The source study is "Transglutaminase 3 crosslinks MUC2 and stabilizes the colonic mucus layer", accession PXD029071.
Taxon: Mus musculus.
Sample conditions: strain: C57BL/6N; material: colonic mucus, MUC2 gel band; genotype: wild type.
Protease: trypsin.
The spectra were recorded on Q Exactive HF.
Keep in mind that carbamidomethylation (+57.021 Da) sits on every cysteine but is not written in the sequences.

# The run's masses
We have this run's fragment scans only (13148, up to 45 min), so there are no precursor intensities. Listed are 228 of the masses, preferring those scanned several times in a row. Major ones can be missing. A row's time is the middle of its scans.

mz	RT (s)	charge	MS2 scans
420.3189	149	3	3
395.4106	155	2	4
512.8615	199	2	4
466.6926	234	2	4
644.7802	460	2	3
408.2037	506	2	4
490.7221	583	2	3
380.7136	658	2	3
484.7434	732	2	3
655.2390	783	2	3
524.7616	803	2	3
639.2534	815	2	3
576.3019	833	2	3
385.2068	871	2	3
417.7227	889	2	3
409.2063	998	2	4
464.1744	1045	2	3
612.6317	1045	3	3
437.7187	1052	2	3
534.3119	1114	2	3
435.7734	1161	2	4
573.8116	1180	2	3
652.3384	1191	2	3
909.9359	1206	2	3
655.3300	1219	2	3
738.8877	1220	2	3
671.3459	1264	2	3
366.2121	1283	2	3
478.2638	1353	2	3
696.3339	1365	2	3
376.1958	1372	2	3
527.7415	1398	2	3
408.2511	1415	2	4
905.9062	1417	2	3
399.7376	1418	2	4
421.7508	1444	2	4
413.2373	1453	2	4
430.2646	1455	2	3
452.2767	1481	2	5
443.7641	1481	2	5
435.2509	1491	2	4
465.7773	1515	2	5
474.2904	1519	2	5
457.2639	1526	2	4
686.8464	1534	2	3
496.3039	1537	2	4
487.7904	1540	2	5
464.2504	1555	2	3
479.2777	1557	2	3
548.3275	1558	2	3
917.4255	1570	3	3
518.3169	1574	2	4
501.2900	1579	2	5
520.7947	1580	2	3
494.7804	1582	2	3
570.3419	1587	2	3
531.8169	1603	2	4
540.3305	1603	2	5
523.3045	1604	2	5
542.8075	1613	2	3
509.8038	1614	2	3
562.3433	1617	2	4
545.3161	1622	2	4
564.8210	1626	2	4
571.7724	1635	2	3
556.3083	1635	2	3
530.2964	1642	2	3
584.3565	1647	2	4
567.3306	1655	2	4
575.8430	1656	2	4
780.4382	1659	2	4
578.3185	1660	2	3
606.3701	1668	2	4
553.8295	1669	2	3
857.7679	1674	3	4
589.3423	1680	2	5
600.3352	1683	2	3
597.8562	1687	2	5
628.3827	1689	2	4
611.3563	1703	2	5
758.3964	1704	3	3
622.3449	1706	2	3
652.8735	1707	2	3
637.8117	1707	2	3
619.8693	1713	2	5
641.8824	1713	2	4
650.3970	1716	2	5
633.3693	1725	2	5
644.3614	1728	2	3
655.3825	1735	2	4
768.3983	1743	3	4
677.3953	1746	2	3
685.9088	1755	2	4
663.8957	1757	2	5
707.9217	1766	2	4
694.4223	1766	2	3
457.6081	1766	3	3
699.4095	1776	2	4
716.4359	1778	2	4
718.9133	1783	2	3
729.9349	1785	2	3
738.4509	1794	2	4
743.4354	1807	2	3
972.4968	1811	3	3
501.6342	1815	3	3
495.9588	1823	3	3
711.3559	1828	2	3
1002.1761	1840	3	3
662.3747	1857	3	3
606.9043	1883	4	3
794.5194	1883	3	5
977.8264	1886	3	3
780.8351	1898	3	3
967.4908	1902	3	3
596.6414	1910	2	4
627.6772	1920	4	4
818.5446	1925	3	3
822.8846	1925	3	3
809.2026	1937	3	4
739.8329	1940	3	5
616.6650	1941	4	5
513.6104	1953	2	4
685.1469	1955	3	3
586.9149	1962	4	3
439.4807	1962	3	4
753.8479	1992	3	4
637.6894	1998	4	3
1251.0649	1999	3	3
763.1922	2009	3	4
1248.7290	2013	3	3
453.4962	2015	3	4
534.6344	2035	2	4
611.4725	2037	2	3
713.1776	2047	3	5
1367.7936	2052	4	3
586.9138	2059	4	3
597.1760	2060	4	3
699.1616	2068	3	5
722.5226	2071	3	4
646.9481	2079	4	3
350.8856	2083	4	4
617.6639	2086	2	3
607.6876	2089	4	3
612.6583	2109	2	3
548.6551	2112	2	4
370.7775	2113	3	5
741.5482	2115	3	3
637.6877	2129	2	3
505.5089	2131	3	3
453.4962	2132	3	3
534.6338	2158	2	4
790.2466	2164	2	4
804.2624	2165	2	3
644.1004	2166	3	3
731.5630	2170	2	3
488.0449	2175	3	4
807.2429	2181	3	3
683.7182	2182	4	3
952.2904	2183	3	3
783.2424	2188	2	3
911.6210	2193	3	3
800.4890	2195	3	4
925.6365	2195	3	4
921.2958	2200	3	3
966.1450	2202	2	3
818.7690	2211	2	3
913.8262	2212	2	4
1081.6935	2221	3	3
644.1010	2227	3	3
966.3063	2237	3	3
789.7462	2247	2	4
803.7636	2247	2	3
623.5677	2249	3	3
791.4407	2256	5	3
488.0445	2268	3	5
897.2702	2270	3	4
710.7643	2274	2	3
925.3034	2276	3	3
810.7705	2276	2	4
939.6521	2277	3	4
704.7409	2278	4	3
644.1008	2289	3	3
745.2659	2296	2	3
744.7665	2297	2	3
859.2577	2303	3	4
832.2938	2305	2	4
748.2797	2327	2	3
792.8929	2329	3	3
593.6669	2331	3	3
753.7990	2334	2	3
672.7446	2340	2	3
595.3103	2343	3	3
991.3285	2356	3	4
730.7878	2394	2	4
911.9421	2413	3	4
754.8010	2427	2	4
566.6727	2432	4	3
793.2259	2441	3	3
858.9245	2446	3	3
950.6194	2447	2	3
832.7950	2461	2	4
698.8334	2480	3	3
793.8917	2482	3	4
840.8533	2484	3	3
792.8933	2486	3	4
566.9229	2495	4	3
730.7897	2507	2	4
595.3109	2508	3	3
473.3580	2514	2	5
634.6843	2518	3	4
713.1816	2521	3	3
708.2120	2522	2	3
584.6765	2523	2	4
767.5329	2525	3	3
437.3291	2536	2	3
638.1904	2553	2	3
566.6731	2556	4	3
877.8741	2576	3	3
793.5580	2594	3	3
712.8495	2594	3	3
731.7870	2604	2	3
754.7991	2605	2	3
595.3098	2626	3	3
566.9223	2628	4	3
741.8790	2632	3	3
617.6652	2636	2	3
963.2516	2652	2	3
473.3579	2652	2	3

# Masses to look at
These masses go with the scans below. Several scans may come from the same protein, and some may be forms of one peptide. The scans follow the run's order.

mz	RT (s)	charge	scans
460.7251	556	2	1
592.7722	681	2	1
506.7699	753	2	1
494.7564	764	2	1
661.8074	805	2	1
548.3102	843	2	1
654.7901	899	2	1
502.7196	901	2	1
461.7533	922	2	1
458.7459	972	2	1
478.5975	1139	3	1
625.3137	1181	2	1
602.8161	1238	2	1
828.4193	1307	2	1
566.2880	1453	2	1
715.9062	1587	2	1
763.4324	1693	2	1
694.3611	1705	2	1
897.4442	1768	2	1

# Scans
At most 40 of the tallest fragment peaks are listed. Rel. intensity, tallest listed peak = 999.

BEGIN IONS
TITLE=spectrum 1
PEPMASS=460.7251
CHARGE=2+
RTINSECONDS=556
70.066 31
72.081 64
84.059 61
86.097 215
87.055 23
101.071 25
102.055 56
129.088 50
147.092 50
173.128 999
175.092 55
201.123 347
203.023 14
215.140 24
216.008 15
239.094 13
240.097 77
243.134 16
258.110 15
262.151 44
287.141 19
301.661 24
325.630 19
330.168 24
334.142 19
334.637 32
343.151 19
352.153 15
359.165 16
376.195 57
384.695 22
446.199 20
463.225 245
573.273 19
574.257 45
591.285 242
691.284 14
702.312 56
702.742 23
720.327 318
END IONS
Peptide candidates:
1. SLEQSNSR (0.98)
Fragment annotation:
86.097: Imm-L/I
87.055: Imm-N
101.071: Imm-Q
102.055: Imm-E
173.128: a2
201.123: b2
215.140: LE-CO internal
240.097: EQ-H2O internal
243.134: LE internal
258.110: EQ internal
262.151: y2
287.141: y5-H2O 2+
330.168: b3
352.153: y6-NH3 2+
359.165: y3-NH3
376.195: y3
446.199: y4-NH3
463.225: y4
573.273: y5-H2O
574.257: y5-NH3
591.285: y5
702.312: y6-H2O
720.327: y6

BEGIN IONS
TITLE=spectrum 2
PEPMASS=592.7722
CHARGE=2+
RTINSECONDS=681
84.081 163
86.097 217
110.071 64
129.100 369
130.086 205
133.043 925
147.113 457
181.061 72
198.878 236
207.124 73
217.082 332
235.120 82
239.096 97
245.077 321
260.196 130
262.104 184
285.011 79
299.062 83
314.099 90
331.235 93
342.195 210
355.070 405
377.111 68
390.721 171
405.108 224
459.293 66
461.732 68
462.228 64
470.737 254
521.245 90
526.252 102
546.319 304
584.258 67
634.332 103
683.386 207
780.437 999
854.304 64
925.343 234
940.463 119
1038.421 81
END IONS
Peptide candidates:
1. DECPHSQALK (0.99)
Fragment annotation:
84.081: Imm-K-NH3
86.097: Imm-L/I
110.071: Imm-H
130.086: y1-NH3
133.043: Imm-C(cam)
147.113: y1
207.124: PH-CO internal
217.082: a2
235.120: PH internal
245.077: b2
260.196: y2
331.235: y3
342.195: y6 2+
377.111: a3
390.721: y7 2+
405.108: b3
459.293: y4
461.732: y8-H2O 2+
462.228: y8-NH3 2+
470.737: y8 2+
521.245: PHSQA internal
526.252: y9-H2O 2+
546.319: y5
584.258: precursor-NH3 2+
634.332: PHSQAL internal
683.386: y6
780.437: y7
854.304: b7
925.343: b8
940.463: y8
1038.421: b9

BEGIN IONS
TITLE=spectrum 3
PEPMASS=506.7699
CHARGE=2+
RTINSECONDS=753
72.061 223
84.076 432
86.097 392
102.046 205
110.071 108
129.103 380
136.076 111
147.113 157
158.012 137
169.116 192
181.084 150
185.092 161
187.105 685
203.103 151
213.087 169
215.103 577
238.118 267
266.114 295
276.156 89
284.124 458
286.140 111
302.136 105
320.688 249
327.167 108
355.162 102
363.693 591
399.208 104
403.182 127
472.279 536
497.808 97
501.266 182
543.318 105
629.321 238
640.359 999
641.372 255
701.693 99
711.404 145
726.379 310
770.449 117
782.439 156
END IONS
Peptide candidates:
1. ETAAPAPVEK (0.99)
Fragment annotation:
129.103: y1-H2O
147.113: y1
203.103: a2
213.087: b2-H2O
276.156: y2
284.124: b3-H2O
302.136: b3
320.688: y6 2+
355.162: b4-H2O
472.279: y4
543.318: y5
711.404: y7
782.439: y8

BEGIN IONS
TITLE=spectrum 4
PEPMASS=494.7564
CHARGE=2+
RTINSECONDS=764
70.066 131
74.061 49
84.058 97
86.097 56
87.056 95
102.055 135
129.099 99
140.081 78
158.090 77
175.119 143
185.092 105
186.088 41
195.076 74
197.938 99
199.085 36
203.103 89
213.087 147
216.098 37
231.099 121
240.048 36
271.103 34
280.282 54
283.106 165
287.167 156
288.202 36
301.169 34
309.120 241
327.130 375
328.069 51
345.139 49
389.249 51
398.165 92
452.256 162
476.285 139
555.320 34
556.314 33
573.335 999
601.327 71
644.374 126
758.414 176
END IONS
Peptide candidates:
1. ETNAPSTIR (0.99)
Fragment annotation:
70.066: Imm-P
74.061: Imm-T
86.097: Imm-L/I
87.056: Imm-N
102.055: a1
158.090: y1-NH3
175.119: y1
185.092: PS internal
186.088: NA internal
203.103: a2
213.087: b2-H2O
216.098: TN internal
231.099: b2
287.167: y5 2+
288.202: y2
327.130: b3-H2O
345.139: b3
389.249: y3
398.165: b4-H2O
476.285: y4
555.320: y5-H2O
556.314: y5-NH3
573.335: y5
644.374: y6
758.414: y7

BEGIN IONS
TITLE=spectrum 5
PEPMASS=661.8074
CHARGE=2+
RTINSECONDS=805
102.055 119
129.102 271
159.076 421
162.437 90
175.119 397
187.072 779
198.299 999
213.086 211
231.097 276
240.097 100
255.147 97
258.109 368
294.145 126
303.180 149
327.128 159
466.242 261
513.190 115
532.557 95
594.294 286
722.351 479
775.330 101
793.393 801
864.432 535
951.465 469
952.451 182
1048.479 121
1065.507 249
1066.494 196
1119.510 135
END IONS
Peptide candidates:
1. DAANSAAQQYQR (0.99)
Fragment annotation:
159.076: a2
175.119: y1
187.072: b2
240.097: b3-H2O
258.109: b3
303.180: y2
466.242: y3
513.190: b6-NH3
793.393: y6
864.432: y7
951.465: y8
1048.479: y9-NH3
1065.507: y9
1119.510: y10-NH3

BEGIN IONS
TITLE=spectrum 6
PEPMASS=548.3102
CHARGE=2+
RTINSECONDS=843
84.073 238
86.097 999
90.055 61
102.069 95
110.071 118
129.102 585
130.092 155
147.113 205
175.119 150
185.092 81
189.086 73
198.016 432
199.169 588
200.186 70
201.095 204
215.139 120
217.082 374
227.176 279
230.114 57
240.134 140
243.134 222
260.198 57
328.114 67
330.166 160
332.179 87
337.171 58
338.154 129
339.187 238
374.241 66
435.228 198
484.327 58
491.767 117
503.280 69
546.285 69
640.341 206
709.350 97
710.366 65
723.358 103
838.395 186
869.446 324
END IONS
Peptide candidates:
1. LLTQHENIK (0.99)
Fragment annotation:
86.097: Imm-L/I
110.071: Imm-H
129.102: y1-H2O
147.113: y1
227.176: b2
260.198: y2
374.241: y3
435.228: y7 2+
491.767: y8 2+
503.280: y4
640.341: y5
869.446: y7

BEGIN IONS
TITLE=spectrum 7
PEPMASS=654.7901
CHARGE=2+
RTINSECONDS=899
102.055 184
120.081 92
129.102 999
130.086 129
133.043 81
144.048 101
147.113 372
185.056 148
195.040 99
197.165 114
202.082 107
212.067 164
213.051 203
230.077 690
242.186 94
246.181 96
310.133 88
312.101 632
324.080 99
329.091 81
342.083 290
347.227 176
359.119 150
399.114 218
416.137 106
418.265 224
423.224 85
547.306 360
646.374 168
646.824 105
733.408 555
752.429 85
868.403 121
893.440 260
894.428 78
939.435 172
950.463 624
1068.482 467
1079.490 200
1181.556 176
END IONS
Peptide candidates:
1. DNEGCSVEATVK (0.99)
Fragment annotation:
102.055: Imm-E
129.102: y1-H2O
130.086: y1-NH3
133.043: Imm-C(cam)
147.113: y1
202.082: a2
212.067: b2-H2O
213.051: b2-NH3
230.077: b2
246.181: y2
347.227: y3
359.119: b3
399.114: b4-NH3
416.137: b4
418.265: y4
547.306: y5
646.374: y6
733.408: y7
893.440: y8
950.463: y9
1079.490: y10

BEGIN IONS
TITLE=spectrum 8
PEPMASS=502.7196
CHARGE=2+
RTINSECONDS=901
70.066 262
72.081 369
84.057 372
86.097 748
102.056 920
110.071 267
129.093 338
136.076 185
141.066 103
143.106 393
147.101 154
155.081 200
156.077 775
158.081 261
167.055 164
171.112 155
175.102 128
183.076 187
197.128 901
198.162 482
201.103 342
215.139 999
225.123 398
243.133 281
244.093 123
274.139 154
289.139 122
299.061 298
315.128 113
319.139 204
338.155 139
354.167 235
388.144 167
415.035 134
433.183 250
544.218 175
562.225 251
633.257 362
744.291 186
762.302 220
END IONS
Peptide candidates:
1. ELEAENYH (0.99)
Fragment annotation:
86.097: Imm-L/I
102.056: a1
110.071: Imm-H
136.076: Imm-Y
156.077: y1
215.139: a2
225.123: b2-H2O
243.133: b2
244.093: EN internal
315.128: AEN internal
319.139: y2
354.167: b3-H2O
433.183: y3
544.218: y4-H2O
562.225: y4
633.257: y5
744.291: y6-H2O
762.302: y6

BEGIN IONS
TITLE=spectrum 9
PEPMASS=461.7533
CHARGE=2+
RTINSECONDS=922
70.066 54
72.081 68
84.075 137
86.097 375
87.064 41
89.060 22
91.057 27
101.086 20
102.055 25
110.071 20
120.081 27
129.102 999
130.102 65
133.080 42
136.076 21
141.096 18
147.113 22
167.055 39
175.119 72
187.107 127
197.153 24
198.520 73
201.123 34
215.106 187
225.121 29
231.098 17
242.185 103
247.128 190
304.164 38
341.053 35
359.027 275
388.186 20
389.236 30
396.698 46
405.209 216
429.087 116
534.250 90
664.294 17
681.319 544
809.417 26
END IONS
Peptide candidates:
1. LKFETER (0.99)
Fragment annotation:
86.097: Imm-L/I
102.055: Imm-E
120.081: Imm-F
175.119: y1
242.185: b2
304.164: y2
388.186: y3-NH3
396.698: y6-NH3 2+
405.209: y3
534.250: y4
664.294: y5-NH3
681.319: y5
809.417: y6

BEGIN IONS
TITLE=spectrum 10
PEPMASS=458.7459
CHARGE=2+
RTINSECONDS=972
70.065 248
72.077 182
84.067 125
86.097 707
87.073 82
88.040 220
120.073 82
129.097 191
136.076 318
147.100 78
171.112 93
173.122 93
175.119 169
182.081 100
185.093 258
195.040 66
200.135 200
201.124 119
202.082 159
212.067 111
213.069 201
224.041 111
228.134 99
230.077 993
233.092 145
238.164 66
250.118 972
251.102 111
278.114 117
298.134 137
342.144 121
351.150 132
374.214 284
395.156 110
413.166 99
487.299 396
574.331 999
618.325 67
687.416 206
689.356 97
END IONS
Peptide candidates:
1. NDLSIQAR (0.98)
Fragment annotation:
86.097: Imm-L/I
88.040: Imm-D
175.119: y1
201.124: LS internal
202.082: a2
212.067: b2-H2O
230.077: b2
374.214: y3
413.166: b4-NH3
487.299: y4
574.331: y5
687.416: y6

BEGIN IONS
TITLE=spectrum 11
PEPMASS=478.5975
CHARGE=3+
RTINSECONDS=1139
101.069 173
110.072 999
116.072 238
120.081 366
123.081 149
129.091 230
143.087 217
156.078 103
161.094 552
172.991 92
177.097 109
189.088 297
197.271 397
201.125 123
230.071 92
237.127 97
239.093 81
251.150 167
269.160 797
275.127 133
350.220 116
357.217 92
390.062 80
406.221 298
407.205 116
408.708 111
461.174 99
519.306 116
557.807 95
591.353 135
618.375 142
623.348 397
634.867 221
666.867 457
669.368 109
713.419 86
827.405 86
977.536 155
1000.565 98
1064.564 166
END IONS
Peptide candidates:
1. TSNRPLM[+15.9949]VIHHL (0.90)
Fragment annotation:
110.072: Imm-H
161.094: a2
189.088: b2
251.150: y2-H2O
269.160: y2
275.127: HH internal
350.220: VIH internal
406.221: y3
408.708: b7 2+
519.306: y4
591.353: y10-CH4SO 2+
618.375: y5
623.348: y10 2+
634.867: y11-CH4SO 2+
666.867: y11 2+
669.368: b6

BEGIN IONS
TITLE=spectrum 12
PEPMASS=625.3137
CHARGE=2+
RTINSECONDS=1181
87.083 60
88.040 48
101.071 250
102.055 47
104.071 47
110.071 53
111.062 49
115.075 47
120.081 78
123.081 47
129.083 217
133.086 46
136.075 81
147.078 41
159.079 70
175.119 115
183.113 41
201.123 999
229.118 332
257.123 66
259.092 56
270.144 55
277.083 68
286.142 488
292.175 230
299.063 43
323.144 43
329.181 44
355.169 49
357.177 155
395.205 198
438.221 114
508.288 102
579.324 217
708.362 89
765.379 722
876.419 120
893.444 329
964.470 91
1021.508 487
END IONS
Peptide candidates:
1. DIGAQGEALGYR (0.99)
Fragment annotation:
88.040: a1
101.071: Imm-Q
102.055: Imm-E
136.075: Imm-Y
175.119: y1
201.123: a2
229.118: b2
257.123: GAQ internal
286.142: b3
329.181: a4
357.177: b4
395.205: y3
438.221: y8-H2O 2+
508.288: y4
579.324: y5
708.362: y6
765.379: y7
876.419: y8-NH3
893.444: y8
1021.508: y10

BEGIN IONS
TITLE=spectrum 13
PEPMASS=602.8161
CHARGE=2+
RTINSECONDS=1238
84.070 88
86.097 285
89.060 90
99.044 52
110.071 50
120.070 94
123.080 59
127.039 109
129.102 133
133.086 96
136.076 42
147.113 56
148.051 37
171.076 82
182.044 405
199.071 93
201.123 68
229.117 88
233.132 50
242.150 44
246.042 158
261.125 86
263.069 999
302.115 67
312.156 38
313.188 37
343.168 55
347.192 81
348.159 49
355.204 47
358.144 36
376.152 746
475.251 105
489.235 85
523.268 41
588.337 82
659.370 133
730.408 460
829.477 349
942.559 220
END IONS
Peptide candidates:
1. DM[+15.9949]IVAAIQAEK (0.99)
Fragment annotation:
86.097: Imm-L/I
129.102: y1-H2O
147.113: y1
199.071: b2-CH4SO
233.132: M[+15.9949]I-CO internal
242.150: IQ internal
261.125: M[+15.9949]I internal
263.069: b2
312.156: b3-CH4SO
313.188: AIQ internal
347.192: y3
348.159: a3
358.144: b3-H2O
376.152: b3
475.251: y4
588.337: y5
659.370: y6
730.408: y7
829.477: y8
942.559: y9

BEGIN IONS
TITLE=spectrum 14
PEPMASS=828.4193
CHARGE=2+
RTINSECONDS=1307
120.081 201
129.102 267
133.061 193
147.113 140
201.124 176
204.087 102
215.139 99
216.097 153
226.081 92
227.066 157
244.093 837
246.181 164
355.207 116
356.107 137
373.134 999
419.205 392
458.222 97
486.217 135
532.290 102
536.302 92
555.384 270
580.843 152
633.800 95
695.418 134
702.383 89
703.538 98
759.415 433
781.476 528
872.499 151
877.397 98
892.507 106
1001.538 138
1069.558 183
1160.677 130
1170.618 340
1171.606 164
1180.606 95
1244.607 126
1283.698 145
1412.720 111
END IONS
Peptide candidates:
1. DQELTCQPEPLVVK (0.99)
Fragment annotation:
129.102: y1-H2O
147.113: y1
215.139: LT internal
216.097: a2
226.081: b2-H2O
227.066: b2-NH3
244.093: b2
246.181: y2
356.107: b3-NH3
373.134: b3
458.222: a4
486.217: b4
555.384: y5
781.476: y7
892.507: y8-NH3
1069.558: y9
1170.618: y10
1283.698: y11
1412.720: y12

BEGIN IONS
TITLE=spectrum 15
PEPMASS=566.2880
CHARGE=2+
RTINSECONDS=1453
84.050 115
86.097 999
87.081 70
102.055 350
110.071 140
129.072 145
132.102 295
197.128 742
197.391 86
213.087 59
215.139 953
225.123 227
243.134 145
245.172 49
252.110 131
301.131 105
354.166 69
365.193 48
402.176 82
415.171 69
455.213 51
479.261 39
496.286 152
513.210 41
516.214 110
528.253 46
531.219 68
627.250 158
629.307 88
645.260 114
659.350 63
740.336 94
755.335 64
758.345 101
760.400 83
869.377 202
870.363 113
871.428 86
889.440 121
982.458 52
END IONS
Peptide candidates:
1. EIETYHNLL (0.99)
Fragment annotation:
86.097: Imm-L/I
102.055: a1
110.071: Imm-H
132.102: y1
215.139: a2
225.123: b2-H2O
243.134: b2
252.110: HN internal
301.131: YH internal
354.166: b3-H2O
365.193: HNL internal
402.176: TYH internal
415.171: YHN internal
455.213: b4-H2O
479.261: y4-NH3
496.286: y4
528.253: YHNL internal
531.219: ETYH internal
659.350: y5
755.335: b6-H2O
760.400: y6
869.377: b7-H2O
870.363: b7-NH3
871.428: y7-H2O
889.440: y7
982.458: b8-H2O

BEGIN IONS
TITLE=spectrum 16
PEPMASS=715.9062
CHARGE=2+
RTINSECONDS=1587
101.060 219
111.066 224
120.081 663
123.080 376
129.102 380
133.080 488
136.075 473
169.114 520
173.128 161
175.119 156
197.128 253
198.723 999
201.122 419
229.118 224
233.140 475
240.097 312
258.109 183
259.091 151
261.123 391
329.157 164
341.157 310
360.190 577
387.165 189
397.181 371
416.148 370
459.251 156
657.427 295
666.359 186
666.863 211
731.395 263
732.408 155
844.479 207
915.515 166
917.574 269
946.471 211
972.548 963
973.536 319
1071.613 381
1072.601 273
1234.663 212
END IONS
Peptide candidates:
1. VPYVGALQ[+0.9840]GGLTVR (0.90)
Fragment annotation:
136.075: Imm-Y
175.119: y1
197.128: b2
360.190: b3
459.251: b4
666.359: y13 2+
666.863: y13 2+ iso1
731.395: y7
844.479: y8
915.515: y9
972.548: y10
1071.613: y11
1234.663: y12

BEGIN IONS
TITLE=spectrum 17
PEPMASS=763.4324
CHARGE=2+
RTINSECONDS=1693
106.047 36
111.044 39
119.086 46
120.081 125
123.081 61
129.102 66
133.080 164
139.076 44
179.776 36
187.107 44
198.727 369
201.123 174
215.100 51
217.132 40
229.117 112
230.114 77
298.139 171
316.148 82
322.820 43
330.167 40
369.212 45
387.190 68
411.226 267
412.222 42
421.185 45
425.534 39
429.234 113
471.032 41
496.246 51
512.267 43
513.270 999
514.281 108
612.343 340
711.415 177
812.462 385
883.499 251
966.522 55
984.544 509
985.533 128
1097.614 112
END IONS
Peptide candidates:
1. DLSLLTATVVPPSGR (0.99)
Fragment annotation:
201.123: a2
229.117: b2
298.139: b3-H2O
316.148: b3
411.226: b4-H2O
429.234: b4
496.246: y5-NH3
513.270: y5
612.343: y6
711.415: y7
812.462: y8
883.499: y9
966.522: y10-H2O
984.544: y10
1097.614: y11

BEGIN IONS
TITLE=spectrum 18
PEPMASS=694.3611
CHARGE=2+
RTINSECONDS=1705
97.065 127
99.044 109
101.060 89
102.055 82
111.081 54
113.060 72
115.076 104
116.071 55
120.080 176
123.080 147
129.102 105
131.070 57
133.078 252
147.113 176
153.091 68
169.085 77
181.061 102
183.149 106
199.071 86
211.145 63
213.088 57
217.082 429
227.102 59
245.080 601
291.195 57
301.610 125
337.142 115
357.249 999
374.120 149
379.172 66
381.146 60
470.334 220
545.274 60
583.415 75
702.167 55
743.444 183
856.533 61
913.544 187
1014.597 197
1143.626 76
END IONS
Peptide candidates:
1. DEETGLCLLPLK (0.99)
Fragment annotation:
102.055: Imm-E
129.102: y1-H2O
147.113: y1
183.149: LP-CO internal
211.145: LP internal
217.082: a2
245.080: b2
357.249: y3
374.120: b3
470.334: y4
583.415: y5
743.444: y6
856.533: y7
913.544: y8
1014.597: y9
1143.626: y10

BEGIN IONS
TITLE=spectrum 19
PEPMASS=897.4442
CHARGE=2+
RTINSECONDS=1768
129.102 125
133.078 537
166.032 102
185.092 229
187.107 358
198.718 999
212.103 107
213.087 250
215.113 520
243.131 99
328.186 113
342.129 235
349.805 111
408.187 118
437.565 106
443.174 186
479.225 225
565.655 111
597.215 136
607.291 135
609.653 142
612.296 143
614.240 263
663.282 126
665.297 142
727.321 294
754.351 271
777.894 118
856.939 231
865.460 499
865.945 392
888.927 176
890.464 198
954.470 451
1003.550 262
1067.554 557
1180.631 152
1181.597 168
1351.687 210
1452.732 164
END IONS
Peptide candidates:
1. DPETGNIISLFQAM[+15.9949]NK (0.99)
Fragment annotation:
129.102: y1-H2O
185.092: a2
213.087: b2
342.129: b3
408.187: y3
443.174: b4
479.225: y4
597.215: b6-NH3
607.291: y5
612.296: PETGNI internal
614.240: b6
727.321: b7
754.351: y6
888.927: precursor-NH3 2+
890.464: y8-CH4SO
954.470: y8
1003.550: y9-CH4SO
1067.554: y9
1180.631: y10
1351.687: y12
1452.732: y13

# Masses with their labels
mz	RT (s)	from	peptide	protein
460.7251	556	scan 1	SLEQSNSR	Krt20 (or a close relative)
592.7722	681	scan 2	DECPHSQALK	Agr2
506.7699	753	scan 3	ETAAPAPVEK	H1-5
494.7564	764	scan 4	ETNAPSTIR	Krt20 (or a close relative)
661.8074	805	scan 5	DAANSAAQQYQR	Iqgap1
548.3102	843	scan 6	LLTQHENIK	Sptbn1
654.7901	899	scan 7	DNEGCSVEATVK	Flna
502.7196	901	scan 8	ELEAENYH	Sptbn1
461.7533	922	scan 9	LKFETER	Krt20 (or a close relative)
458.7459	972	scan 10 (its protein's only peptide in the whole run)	NDLSIQAR	Dnah12 (rests on one peptide)
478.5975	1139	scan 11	TSNRPLM[+15.9949]VIHHL	Agr2
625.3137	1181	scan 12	DIGAQGEALGYR	Ctnnb1
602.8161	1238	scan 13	DM[+15.9949]IVAAIQAEK	H1-0
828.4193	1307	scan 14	DQELTCQPEPLVVK	Selenbp1 (or a close relative)
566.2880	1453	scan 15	EIETYHNLL	KRT9 of Homo sapiens (or a close relative), a contaminant
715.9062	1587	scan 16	VPYVGALQ[+0.9840]GGLTVR	Lgals4
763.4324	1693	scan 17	DLSLLTATVVPPSGR	Flna
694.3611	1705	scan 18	DEETGLCLLPLK	Dsp
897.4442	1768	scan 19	DPETGNIISLFQAM[+15.9949]NK	Dsp

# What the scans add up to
- Scans 1, 4 and 9: 3 peptides of Keratin, type I cytoskeletal 20 (Krt20, Q9D312). These scans cover residues 97-104, 114-122 and 164-170 of its 431 residues.
- Scans 2 and 11: 2 peptides of Anterior gradient protein 2 homolog (Agr2, O88312). These scans cover residues 67-88 of its 175 residues.
- Scans 6 and 8: 2 peptides of Spectrin beta chain, non-erythrocytic 1 (Sptbn1, Q62261). These scans cover residues 487-494 and 1100-1108 of its 2363 residues.
- Scans 7 and 17: 2 peptides of Filamin-A (Flna, Q8BTM8). These scans cover residues 713-724 and 1979-1993 of its 2647 residues.
- Scans 18 and 19: 2 peptides of Desmoplakin (Dsp, E9Q557). These scans cover residues 2353-2368 and 2448-2459 of its 2883 residues.